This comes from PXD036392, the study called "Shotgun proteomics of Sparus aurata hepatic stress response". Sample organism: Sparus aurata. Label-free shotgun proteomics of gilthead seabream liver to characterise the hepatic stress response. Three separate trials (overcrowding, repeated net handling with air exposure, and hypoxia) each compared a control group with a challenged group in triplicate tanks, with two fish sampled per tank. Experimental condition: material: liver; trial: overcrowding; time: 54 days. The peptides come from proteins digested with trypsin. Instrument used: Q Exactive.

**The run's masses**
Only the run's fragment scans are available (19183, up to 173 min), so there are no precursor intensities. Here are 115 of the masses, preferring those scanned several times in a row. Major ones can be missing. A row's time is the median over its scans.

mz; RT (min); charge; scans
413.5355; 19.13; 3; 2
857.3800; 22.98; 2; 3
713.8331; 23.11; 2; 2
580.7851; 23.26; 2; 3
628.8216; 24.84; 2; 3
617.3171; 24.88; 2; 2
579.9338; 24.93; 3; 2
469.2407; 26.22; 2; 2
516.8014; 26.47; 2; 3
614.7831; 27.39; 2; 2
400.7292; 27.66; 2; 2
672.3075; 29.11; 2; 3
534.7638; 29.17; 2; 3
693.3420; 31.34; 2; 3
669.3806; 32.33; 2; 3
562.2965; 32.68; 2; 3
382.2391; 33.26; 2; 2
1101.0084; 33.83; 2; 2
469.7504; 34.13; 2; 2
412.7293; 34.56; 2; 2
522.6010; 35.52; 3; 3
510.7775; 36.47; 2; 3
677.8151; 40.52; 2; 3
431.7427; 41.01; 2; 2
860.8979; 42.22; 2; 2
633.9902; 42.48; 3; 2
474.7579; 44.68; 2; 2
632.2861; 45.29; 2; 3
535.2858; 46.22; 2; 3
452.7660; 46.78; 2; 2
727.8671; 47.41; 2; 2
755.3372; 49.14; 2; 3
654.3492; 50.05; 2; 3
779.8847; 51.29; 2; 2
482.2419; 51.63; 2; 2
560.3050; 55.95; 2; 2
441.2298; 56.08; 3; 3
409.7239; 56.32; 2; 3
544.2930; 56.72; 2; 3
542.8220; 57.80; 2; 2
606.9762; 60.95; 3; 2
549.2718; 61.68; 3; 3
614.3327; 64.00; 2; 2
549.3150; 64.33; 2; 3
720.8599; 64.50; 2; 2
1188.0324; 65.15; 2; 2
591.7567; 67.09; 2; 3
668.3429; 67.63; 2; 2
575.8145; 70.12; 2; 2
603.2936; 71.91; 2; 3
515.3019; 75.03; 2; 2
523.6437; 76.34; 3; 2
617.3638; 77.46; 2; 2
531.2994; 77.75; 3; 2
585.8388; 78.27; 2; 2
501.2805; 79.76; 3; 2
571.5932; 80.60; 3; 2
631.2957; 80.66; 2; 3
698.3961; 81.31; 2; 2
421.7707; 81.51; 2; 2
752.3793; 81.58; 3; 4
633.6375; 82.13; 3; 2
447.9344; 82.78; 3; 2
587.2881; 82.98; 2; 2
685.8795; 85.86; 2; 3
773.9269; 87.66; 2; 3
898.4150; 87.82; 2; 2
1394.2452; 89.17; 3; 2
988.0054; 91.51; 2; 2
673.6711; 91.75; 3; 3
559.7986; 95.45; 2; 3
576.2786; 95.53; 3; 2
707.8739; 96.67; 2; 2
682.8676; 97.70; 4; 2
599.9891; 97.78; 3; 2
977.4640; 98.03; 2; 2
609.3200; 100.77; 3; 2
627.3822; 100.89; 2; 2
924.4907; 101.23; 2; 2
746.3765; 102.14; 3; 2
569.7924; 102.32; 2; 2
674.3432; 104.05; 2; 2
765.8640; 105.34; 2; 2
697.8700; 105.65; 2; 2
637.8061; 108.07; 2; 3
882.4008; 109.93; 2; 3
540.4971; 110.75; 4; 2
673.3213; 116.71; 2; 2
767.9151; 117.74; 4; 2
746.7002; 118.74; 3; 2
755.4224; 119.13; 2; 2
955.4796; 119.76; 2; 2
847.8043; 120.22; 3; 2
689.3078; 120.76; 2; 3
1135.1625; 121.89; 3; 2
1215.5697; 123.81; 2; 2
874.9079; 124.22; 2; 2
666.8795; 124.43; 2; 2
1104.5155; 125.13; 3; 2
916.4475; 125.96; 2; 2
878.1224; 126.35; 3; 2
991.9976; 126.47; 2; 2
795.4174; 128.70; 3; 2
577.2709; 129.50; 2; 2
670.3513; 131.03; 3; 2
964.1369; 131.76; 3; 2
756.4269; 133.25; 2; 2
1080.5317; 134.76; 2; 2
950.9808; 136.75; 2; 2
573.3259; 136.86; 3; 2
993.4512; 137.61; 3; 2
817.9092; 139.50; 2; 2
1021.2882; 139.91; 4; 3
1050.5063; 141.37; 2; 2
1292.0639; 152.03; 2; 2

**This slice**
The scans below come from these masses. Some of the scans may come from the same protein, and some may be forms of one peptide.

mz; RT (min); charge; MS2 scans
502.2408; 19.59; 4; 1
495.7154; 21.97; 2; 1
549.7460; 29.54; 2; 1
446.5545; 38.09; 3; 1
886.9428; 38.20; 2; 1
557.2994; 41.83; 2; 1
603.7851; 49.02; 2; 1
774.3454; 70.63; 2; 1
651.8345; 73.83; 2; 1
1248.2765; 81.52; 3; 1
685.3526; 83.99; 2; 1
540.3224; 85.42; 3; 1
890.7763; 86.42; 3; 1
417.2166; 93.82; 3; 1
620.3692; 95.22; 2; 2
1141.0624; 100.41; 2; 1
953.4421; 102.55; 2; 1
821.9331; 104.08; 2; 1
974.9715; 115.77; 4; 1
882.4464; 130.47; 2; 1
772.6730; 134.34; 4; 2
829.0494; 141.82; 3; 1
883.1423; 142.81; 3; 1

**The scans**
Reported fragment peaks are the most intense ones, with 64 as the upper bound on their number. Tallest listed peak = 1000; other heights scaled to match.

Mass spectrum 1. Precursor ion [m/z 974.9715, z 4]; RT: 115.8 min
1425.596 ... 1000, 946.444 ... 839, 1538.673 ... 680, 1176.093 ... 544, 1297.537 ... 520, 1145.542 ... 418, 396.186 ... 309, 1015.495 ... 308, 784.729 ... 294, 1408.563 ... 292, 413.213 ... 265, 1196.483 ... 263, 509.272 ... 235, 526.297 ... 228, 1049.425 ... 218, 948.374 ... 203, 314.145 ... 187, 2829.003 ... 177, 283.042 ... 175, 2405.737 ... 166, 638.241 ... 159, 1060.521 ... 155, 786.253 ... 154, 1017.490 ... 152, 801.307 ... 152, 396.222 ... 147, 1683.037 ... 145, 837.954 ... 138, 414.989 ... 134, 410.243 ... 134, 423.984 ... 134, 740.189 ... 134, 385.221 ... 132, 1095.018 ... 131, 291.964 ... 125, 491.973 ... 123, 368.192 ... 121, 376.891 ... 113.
Sequences that fit: {"VASELESEGLMAEEAPAVQAQQQELLGAAPGKDEADSK": "60%"}
Fragment assignments:
ion	m/z
y9	946.444
y10	1017.490
y12	1145.542
y23^2	1176.093
b10	1015.495
internal PAVQ	396.222
Probably mixed in: AGANVIQTFTFYC(cam)SEDK, 2+, precursor 975.95. Ions: b4 314.145, b5 413.213, b6 526.297, y5 638.241, y6 801.307, y7 948.374, y8 1049.425, y10 1297.537, y11 1425.596, y12 1538.673

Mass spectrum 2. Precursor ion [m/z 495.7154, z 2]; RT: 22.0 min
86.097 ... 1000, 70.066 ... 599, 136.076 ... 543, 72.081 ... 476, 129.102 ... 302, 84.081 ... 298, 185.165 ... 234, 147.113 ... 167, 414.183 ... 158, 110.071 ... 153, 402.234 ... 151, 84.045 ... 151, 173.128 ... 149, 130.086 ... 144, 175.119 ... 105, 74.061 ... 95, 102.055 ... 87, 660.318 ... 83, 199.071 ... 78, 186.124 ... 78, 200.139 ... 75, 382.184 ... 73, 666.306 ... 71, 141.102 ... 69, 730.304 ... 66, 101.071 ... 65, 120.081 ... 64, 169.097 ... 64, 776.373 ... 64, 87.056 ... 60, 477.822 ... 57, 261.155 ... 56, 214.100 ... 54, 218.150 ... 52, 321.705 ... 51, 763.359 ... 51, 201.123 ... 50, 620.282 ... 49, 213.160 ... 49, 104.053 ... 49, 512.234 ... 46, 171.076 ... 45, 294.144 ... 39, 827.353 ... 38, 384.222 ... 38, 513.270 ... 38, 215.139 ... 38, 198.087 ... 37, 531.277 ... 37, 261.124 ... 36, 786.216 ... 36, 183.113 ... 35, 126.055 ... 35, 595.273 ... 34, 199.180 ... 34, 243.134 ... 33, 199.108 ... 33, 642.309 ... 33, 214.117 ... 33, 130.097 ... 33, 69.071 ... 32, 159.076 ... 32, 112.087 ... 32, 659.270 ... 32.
Sequences that fit: {"YPAM(ox)YSDK": "99%"}
Fragment assignments:
ion	m/z
y1	147.113
y4	512.234
y5	659.270
y6	730.304
y7	827.353
y7^2	414.183
b2	261.124
y1-H2O	129.102
y1-NH3	130.086
y5-CH4SO	595.273
y6-CH4SO	666.306
y7-CH4SO	763.359
y7-CH4SO^2	382.184
immonium P	70.066
immonium K-NH3	84.081
immonium M	104.053
immonium Y	136.076

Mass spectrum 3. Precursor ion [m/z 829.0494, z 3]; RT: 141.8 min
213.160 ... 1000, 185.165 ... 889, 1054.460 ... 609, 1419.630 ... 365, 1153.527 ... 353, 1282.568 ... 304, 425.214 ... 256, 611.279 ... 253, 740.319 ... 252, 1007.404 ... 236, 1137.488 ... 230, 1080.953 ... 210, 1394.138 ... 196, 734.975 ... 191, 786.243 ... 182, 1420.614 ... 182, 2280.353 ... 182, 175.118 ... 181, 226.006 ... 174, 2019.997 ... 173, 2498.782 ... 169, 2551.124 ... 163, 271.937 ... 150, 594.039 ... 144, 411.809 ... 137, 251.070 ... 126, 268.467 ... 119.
Sequences that fit: {"VLIFDDSFEHEVWQEADSYR": "90%"}
Fragment assignments:
ion	m/z
y1	175.118
y3	425.214
y5	611.279
y6	740.319
y8	1054.460
y9	1153.527
y10	1282.568
y11	1419.630
b2	213.160
a2	185.165

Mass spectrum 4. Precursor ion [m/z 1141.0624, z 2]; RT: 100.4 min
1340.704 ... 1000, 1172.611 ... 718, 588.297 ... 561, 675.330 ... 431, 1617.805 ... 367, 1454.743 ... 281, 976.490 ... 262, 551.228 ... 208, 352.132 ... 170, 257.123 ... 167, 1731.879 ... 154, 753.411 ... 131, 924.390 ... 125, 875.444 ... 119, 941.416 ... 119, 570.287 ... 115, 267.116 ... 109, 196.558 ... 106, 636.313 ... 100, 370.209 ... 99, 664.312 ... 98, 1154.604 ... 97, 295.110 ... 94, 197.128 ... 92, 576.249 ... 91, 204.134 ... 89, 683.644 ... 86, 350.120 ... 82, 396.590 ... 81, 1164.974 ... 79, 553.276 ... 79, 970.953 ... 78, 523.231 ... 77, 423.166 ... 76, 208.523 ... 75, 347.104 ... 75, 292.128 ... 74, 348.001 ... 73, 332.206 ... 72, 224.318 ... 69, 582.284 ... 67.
Sequences that fit: {"MYGAQIYNPAPVTSLSPTADGK": "99%"}
Fragment assignments:
ion	m/z
y2	204.134
y6	588.297
y7	675.330
y9	875.444
y10	976.490
y12	1172.611
y14	1340.704
y15	1454.743
y16	1617.805
b2	295.110
b3	352.132
b4	423.166
b5	551.228
b6	664.312
b8	941.416
y6-H2O	570.287
y12-H2O	1154.604
b8-NH3	924.390
a2	267.116
a5	523.231
a6	636.313
internal PV	197.128
internal GAQ	257.123
internal YGA	292.128
internal GAQI	370.209

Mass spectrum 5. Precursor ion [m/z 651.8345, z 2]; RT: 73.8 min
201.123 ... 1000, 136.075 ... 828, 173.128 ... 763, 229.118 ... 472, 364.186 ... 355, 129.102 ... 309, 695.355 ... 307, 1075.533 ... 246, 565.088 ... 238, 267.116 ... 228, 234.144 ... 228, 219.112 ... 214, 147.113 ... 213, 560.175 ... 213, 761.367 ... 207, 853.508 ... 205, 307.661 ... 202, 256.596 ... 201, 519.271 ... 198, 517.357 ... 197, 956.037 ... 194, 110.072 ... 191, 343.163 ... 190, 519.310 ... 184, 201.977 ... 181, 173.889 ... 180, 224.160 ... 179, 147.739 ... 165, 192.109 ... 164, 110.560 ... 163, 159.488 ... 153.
Sequences that fit: {"SLYMLSSTVSSK": "90%"}
Fragment assignments:
ion	m/z
y1	147.113
y2	234.144
b2	201.123
b3	364.186
y1-H2O	129.102
a2	173.128
immonium Y	136.075

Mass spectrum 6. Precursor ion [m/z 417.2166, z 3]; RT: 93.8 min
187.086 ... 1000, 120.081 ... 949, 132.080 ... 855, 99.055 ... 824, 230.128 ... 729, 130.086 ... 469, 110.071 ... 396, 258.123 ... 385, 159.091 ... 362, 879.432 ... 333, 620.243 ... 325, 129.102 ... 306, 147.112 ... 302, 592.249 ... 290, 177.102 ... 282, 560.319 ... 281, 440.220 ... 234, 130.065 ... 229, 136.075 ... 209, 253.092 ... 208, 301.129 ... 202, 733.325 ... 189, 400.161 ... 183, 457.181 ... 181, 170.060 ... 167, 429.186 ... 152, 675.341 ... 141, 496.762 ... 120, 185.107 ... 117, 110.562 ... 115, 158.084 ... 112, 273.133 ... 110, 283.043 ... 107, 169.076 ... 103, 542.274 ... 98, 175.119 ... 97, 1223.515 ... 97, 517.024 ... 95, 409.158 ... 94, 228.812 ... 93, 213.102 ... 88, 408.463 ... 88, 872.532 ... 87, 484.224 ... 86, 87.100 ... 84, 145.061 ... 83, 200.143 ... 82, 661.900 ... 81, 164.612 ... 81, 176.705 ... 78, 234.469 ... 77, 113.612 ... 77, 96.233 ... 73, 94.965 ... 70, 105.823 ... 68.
Sequences that fit: {"AWLGFDHYIK": "98%"}
Fragment assignments:
ion	m/z
y1	147.112
y4	560.319
y5	675.341
y7	879.432
y7^2	440.220
y8^2	496.762
b2	258.123
y1-H2O	129.102
y1-NH3	130.086
a2	230.128
internal FDH	400.161
internal GFDH	457.181
immonium H	110.071
immonium F	120.081
immonium Y	136.075
immonium W	159.091

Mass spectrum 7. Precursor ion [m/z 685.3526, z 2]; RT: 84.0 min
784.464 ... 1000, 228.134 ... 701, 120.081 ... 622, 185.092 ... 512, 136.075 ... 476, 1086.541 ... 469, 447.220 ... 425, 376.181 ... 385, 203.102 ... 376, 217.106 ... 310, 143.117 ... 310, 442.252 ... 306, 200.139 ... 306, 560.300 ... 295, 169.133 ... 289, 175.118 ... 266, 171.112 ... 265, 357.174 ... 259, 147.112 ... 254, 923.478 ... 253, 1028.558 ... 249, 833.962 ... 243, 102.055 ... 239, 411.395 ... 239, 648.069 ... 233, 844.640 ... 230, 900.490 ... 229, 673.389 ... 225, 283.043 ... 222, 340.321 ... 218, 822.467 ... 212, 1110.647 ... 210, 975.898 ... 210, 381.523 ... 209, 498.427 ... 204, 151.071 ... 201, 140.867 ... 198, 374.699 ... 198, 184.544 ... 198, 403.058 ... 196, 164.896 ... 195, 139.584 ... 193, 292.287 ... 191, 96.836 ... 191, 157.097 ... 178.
Sequences that fit: {"SPVYSYIIAGGDK": "99%"}
Fragment assignments:
ion	m/z
y1	147.112
y4	376.181
y6	560.300
y7	673.389
y10	1086.541
b2	185.092
b4	447.220
b8	923.478
a2	157.097
immonium Y	136.075

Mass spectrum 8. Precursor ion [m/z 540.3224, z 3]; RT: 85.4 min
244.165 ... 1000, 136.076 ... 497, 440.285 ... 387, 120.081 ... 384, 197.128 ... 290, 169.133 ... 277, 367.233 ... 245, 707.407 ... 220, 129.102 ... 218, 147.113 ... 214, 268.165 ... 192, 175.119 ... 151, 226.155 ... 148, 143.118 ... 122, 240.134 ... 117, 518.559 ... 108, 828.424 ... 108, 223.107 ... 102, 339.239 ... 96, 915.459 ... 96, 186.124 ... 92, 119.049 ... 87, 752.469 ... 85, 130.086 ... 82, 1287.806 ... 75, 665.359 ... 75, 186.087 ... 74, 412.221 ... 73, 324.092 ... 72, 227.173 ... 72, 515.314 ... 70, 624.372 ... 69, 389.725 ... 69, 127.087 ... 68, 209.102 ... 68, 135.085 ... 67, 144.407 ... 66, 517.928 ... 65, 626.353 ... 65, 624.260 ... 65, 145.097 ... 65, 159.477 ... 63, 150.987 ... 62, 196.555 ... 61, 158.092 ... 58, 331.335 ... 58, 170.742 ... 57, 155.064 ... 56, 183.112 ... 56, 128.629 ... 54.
Sequences that fit: {"VPVAVSATAANVVPVPK": "90%"}
Fragment assignments:
ion	m/z
y1	147.113
y2	244.165
y4	440.285
y7	752.469
b2	197.128
b4	367.233
b7	624.372
y1-H2O	129.102
y1-NH3	130.086
y2-H2O	226.155
b8-H2O	707.407
a2	169.133
a4	339.239
internal AN-CO	158.092
internal AN	186.087
internal PVA	268.165

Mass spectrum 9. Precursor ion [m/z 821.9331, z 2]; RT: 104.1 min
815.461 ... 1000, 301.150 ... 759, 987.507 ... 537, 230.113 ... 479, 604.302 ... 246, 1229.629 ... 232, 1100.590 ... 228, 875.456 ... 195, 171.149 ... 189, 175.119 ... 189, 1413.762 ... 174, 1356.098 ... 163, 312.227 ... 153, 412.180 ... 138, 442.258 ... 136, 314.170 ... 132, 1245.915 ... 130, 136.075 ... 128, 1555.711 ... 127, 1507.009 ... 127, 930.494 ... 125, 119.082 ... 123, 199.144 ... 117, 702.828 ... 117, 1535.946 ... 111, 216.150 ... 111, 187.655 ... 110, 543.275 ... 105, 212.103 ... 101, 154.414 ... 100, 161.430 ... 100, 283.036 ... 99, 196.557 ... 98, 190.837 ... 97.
Sequences that fit: {"TQAIEIGDPLLESTR": "99%"}
Fragment assignments:
ion	m/z
y1	175.119
y7	815.461
y8	930.494
y9	987.507
y10	1100.590
y11	1229.629
y13	1413.762
b2	230.113
b3	301.150
b5	543.275
b2-H2O	212.103
internal AIE	314.170

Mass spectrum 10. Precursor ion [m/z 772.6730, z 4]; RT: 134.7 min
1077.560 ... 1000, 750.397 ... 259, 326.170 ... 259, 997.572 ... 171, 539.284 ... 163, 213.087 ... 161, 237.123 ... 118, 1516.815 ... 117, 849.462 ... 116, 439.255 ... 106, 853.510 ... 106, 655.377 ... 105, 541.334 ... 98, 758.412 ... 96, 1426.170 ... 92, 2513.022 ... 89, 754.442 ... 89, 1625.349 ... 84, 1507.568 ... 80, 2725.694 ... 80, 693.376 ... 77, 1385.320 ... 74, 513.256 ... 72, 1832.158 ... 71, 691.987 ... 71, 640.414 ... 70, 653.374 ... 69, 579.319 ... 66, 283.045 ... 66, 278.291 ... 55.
Sequences that fit: {"KADIINVVSGPITYTPDLLPMVGPHQGVR": "90%"}
Fragment assignments:
ion	m/z
y6	693.376
y7	750.397
y8	849.462
y10	1077.560
y10^2	539.284
y14^2	758.412
b5	541.334
b6	655.377
b7	754.442
b8	853.510
b10	997.572
internal PD	213.087
internal PDL	326.170
internal PDLL	439.255

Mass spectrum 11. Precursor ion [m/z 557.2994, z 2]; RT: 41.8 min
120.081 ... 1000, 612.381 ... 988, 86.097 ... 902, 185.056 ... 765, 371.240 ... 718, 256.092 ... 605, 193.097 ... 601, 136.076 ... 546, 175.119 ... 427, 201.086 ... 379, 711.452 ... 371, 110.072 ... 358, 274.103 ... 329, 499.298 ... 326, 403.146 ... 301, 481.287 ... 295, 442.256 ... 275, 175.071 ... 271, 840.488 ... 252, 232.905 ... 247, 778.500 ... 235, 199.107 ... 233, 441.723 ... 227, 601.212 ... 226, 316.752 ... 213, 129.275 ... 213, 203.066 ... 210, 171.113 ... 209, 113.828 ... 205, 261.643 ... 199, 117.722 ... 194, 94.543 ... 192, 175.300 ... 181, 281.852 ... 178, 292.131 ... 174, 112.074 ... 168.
Sequences that fit: {"DSAEVIQPVR": "99%"}
Fragment assignments:
ion	m/z
y1	175.119
y3	371.240
y4	499.298
y5	612.381
y6	711.452
y7	840.488
b2	203.066
b3	274.103
b4	403.146
y4-H2O	481.287
b2-H2O	185.056
b3-H2O	256.092
a2	175.071
internal AE	201.086
immonium L/I	86.097

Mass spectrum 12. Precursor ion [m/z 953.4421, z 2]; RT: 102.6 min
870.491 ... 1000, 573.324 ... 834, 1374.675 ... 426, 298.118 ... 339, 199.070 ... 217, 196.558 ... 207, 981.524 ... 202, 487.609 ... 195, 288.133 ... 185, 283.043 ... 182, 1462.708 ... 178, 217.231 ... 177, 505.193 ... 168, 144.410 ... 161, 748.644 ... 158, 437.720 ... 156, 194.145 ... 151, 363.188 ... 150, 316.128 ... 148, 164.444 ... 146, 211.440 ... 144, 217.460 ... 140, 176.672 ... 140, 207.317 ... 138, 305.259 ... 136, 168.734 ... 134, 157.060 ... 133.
Sequences that fit: {"EWESPDYEPSLPISEK": "90%"}
Fragment assignments:
ion	m/z
y3	363.188
y5	573.324
y8	870.491
y12	1374.675
b2	316.128
y9-H2O	981.524
b2-H2O	298.118
a2	288.133
internal PDYE	505.193

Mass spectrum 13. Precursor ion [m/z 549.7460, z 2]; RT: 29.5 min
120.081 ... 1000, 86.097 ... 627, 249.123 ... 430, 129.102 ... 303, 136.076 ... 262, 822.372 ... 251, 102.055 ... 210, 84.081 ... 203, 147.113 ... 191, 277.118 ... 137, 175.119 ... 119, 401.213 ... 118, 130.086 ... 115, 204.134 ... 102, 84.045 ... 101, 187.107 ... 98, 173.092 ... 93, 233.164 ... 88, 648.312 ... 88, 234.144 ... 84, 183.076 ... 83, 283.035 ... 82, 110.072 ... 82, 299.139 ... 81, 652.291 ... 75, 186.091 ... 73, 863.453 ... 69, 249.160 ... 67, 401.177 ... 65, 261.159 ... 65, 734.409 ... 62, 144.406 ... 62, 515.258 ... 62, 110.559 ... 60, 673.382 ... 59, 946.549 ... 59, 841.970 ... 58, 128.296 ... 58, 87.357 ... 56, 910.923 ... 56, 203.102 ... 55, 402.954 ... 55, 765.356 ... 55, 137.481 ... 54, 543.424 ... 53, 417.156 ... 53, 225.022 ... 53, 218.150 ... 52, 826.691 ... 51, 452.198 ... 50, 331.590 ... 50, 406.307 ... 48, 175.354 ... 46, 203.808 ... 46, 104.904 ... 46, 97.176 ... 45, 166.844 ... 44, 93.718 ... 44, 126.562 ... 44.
Sequences that fit: {"FEGSYNPER": "99%"}
Fragment assignments:
ion	m/z
y1	175.119
y3	401.213
y4	515.258
y6	765.356
y7	822.372
b2	277.118
a2	249.123
immonium E-H2O	84.045
immonium E	102.055
immonium F	120.081
immonium Y	136.076

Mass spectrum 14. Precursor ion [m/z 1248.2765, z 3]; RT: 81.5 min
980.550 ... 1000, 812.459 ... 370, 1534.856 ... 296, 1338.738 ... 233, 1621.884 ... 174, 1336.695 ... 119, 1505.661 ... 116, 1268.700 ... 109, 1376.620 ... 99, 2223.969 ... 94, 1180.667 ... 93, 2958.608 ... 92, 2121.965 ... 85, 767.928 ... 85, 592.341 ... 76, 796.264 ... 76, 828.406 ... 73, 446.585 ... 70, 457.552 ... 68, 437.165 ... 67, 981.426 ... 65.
Sequences that fit: {"AATEESGTGIRSESETEDTAVSPVASSLPAPVVQQNK": "60%"}
Fragment assignments:
ion	m/z
y7	812.459
y9	980.550
y11	1180.667
y13	1338.738
y15	1534.856
y15^2	767.928
y16	1621.884
b14	1376.620
b15	1505.661
b21	2121.965
internal PAPVVQ	592.341

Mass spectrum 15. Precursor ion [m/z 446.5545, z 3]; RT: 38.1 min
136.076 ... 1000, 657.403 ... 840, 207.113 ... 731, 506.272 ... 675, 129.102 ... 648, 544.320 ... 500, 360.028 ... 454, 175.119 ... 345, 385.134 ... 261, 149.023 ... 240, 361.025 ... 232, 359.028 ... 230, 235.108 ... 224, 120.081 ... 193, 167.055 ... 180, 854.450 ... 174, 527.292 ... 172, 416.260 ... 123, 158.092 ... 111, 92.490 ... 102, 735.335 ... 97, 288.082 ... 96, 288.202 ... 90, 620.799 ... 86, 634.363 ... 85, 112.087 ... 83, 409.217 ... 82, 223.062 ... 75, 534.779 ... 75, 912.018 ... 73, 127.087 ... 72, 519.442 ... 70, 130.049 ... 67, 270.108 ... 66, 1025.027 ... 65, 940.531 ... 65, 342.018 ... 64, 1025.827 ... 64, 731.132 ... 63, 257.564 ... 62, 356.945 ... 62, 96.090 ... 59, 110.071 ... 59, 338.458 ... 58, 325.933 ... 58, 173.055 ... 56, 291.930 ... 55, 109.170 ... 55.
Sequences that fit: {"PGDDVGYKPSFR": "99%"}
Fragment assignments:
ion	m/z
y1	175.119
y3	409.217
y4	506.272
y5	634.363
y7	854.450
y9^2	534.779
y11^2	620.799
b3	270.108
b4	385.134
y1-NH3	158.092
a2	127.087
internal GDD	288.082
immonium R-NH3	112.087
immonium F	120.081
immonium Y	136.076

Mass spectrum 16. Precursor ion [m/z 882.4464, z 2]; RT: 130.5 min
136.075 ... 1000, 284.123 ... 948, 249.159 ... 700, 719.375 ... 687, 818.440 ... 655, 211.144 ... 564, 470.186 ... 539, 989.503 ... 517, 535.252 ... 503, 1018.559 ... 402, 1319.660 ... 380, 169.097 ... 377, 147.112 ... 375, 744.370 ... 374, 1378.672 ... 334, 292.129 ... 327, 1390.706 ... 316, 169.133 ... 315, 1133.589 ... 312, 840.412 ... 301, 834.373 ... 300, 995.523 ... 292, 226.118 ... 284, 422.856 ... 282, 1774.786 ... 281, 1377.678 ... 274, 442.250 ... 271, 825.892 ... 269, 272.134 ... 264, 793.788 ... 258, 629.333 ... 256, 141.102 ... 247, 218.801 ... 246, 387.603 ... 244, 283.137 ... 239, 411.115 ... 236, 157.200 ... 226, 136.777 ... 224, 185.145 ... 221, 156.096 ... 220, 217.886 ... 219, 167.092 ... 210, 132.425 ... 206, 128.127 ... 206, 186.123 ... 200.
Sequences that fit: {"LYPADADTVVAIMAEGK": "99%"}
Fragment assignments:
ion	m/z
y1	147.112
y5	535.252
y7	719.375
y8	818.440
y10	1018.559
y11	1133.589
y13	1319.660
y14	1390.706
y15^2	744.370
y16^2	825.892
y2-H2O	186.123
a2	249.159
internal PAD	284.123
internal PADAD	470.186
immonium Y	136.075

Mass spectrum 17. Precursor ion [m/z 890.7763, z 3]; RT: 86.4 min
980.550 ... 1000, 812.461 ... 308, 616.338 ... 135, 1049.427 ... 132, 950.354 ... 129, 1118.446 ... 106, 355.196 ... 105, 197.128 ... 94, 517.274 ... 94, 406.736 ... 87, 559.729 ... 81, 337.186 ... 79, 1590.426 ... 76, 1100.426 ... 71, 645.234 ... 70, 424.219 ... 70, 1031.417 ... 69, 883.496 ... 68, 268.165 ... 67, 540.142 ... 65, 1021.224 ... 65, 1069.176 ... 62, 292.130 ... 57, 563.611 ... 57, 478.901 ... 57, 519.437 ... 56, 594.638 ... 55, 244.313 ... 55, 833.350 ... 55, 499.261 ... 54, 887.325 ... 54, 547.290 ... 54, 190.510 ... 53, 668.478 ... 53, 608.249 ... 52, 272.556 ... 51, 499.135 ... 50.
Sequences that fit: {"SESETEDTAVSPVASSLPAPVVQQNK": "90%"}
Fragment assignments:
ion	m/z
y4	517.274
y5	616.338
y7	812.461
y7^2	406.736
y8	883.496
y9	980.550
b9	950.354
b10	1049.427
y4-H2O	499.261
b6-H2O	645.234
b10-H2O	1031.417
b11-H2O	1118.446
internal PV	197.128
internal PVA	268.165
internal AVSP	355.196

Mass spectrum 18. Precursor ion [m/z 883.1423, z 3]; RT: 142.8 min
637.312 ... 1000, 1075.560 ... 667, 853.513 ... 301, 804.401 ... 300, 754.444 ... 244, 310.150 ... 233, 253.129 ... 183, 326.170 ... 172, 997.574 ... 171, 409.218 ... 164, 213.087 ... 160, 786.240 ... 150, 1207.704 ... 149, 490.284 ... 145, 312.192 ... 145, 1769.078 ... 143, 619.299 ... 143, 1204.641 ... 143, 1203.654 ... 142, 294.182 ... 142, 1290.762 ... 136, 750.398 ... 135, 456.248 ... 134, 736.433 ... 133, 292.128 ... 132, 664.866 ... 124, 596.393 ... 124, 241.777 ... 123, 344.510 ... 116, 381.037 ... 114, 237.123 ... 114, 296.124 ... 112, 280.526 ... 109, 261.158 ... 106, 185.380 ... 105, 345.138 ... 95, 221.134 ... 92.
Compared with scan 10, the neutral mass is about 440.26 Da lighter. The peaks in common include that scan's b7, b8 and b10. Moved by the same mass: scan 10's y10 to 637.312 (y6 here).
Sequences that fit: {"KADIINVVSGPITYTPDLLPMVGPH": "90%"}
Fragment assignments:
ion	m/z
y2	253.129
y3	310.150
y4	409.218
y6	637.312
y7	750.398
y10	1075.560
b7	754.444
b8	853.513
b10	997.574
b12	1207.704
b7-H2O	736.433
b10-H2O^2	490.284
internal PD	213.087
internal PIT-H2O	294.182
internal PIT	312.192
internal PDL	326.170
internal DIIN	456.248

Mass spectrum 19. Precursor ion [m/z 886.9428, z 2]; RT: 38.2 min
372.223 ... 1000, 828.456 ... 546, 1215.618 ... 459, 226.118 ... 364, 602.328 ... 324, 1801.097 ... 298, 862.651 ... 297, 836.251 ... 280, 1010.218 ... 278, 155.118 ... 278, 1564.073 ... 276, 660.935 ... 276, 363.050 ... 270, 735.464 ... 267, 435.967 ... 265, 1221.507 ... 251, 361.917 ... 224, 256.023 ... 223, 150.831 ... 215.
Sequences that fit: {"VMQQAMQQSQQLPQK": "60%"}
Fragment assignments:
ion	m/z
y3	372.223
y7	828.456
y10	1215.618

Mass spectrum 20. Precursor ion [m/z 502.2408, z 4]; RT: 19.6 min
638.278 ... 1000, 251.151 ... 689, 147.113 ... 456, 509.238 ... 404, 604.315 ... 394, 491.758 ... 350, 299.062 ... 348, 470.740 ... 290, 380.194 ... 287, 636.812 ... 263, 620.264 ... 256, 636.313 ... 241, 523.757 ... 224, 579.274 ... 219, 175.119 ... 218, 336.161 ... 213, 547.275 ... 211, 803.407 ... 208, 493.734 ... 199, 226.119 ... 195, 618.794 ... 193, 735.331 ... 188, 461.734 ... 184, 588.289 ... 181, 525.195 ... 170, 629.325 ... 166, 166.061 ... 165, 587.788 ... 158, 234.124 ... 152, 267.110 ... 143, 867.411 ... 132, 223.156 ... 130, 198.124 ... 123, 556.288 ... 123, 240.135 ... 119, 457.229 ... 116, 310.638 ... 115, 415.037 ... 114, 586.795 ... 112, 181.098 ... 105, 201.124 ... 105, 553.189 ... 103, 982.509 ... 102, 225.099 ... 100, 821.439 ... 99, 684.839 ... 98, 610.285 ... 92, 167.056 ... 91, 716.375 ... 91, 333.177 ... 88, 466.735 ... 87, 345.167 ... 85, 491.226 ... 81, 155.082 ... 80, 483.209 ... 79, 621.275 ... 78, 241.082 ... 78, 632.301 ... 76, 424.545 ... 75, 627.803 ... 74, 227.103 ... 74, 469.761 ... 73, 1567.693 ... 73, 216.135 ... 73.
Sequences that fit: {"LHEEEPPQNM(ox)RPGAAGEK": "99%"}
Fragment assignments:
ion	m/z
y1	147.113
y3	333.177
y7	629.325
y9^2	466.735
y10^2	523.757
y11^2	587.788
y12^2	636.313
y12^3	424.545
y13^2	684.839
b2	251.151
b3	380.194
b4	509.238
b5	638.278
b6	735.331
y10-CH4SO	982.509
y10-CH4SO^2	491.758
y11-NH3^2	579.274
y12-CH4SO^2	604.315
y12-NH3^2	627.803
b4-H2O	491.226
b5-H2O	620.264
b5-H2O^2	310.638
a2	223.156
a5	610.285
internal PG	155.082
internal PQ-CO	198.124
internal PQ	226.119
internal EP	227.103
internal HE	267.110
internal HEEE	525.195
y11^2 13C	588.289
y12^2 13C	636.812

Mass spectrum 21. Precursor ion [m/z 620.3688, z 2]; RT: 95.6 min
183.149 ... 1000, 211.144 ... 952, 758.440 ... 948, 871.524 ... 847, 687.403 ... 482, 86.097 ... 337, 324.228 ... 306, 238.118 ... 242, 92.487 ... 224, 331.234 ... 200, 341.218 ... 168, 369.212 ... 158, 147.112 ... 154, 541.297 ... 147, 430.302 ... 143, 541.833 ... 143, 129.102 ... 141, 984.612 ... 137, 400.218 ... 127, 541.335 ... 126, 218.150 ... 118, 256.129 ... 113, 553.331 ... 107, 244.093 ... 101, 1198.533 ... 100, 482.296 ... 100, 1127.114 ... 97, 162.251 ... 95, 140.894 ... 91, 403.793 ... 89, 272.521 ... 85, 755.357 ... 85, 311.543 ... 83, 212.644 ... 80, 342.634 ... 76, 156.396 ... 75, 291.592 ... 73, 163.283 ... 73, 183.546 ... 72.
Sequences that fit: {"ASPLLAGAEVLAK": "99%"}
Fragment assignments:
ion	m/z
y1	147.112
y2	218.150
y3	331.234
y4	430.302
y7	687.403
y8	758.440
y9	871.524
y10	984.612
y11^2	541.335
b3	256.129
b4	369.212
b5	482.296
b6	553.331
y1-H2O	129.102
b3-H2O	238.118
a4	341.218
internal PL-CO	183.149
internal PL	211.144
internal PLL	324.228
immonium L/I	86.097
y11^2 13C	541.833

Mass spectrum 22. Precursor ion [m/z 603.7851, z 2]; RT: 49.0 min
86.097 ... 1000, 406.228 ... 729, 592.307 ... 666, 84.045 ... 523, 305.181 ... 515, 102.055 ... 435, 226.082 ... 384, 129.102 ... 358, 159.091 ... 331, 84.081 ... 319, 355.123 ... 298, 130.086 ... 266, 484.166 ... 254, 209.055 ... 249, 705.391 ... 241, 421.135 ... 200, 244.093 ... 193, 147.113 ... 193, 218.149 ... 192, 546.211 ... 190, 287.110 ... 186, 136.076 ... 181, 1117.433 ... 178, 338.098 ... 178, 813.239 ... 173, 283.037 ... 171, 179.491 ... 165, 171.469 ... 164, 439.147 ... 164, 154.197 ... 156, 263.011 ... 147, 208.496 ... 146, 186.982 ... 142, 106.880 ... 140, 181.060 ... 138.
Sequences that fit: {"ENEEIWTSAK": "99%"}
Fragment assignments:
ion	m/z
y1	147.113
y2	218.149
y3	305.181
y4	406.228
y5	592.307
y6	705.391
b2	244.093
y1-H2O	129.102
y1-NH3	130.086
b2-H2O	226.082
b3-H2O	355.123
b4-H2O	484.166
a1	102.055
immonium E-H2O	84.045
immonium K-NH3	84.081
immonium L/I	86.097
immonium W	159.091

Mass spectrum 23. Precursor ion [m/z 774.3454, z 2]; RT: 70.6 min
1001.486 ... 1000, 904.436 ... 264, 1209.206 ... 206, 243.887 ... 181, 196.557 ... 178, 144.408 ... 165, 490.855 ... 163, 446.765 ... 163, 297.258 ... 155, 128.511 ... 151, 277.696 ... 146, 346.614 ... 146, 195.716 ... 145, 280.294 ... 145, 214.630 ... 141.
Sequences that fit: {"SDNETPMPMLQER": "60%"}
Fragment assignments:
ion	m/z
y7	904.436
y8	1001.486

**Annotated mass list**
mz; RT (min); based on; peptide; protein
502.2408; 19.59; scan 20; LHEEEPPQNM(ox)RPGAAGEK; EIF2A
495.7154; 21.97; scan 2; YPAM(ox)YSDK; mgst3b
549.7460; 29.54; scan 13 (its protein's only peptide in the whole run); FEGSYNPER; VPS26B (rests on one peptide)
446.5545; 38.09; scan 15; PGDDVGYKPSFR; DMGDH
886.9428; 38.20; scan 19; VMQQAMQQSQQLPQK (uncertain); SF3A1, if the peptide is right
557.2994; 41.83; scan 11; DSAEVIQPVR; CRYM
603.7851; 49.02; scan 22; ENEEIWTSAK; Lectin-like (A0A671XZN5)
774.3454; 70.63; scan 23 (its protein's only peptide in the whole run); SDNETPMPMLQER (uncertain); QNG1, if the peptide is right (rests on one peptide)
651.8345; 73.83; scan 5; SLYMLSSTVSSK; PGM2
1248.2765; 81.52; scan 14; AATEESGTGIRSESETEDTAVSPVASSLPAPVVQQNK (uncertain); AIFM1, if the peptide is right
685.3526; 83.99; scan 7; SPVYSYIIAGGDK; gckr
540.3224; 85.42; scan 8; VPVAVSATAANVVPVPK; TES
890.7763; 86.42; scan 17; SESETEDTAVSPVASSLPAPVVQQNK; AIFM1
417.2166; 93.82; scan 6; AWLGFDHYIK; nceh1a
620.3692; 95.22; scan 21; ASPLLAGAEVLAK; nceh1a
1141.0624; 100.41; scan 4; MYGAQIYNPAPVTSLSPTADGK; DMGDH
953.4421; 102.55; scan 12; EWESPDYEPSLPISEK; gckr
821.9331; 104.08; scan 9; TQAIEIGDPLLESTR; aldh9a1b
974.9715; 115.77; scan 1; VASELESEGLMAEEAPAVQAQQQELLGAAPGKDEADSK (uncertain); SPTAN1, if the peptide is right
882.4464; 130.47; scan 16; LYPADADTVVAIMAEGK; MCTS2
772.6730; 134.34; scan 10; KADIINVVSGPITYTPDLLPMVGPHQGVR; DMGDH
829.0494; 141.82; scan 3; VLIFDDSFEHEVWQEADSYR; Un-named hu7910 (A0A671WG63)
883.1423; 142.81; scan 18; KADIINVVSGPITYTPDLLPMVGPH; DMGDH

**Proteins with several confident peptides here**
- Scans 4, 10, 15 and 18: 4 peptides of Dimethylglycine dehydrogenase, mitochondrial (DMGDH, A0A671VKX2). These scans cover residues 213-234, 366-394 and 504-515 of its 870 residues.
- Scans 6 and 21: 2 peptides of Neutral cholesterol ester hydrolase 1 (nceh1a, A0A671WPV2). These scans cover residues 52-61 and 331-343 of its 415 residues.
- Scans 7 and 12: 2 peptides of SIS domain-containing protein (gckr, A0A671YWS5). These scans cover residues 15-30 and 126-138 of its 615 residues.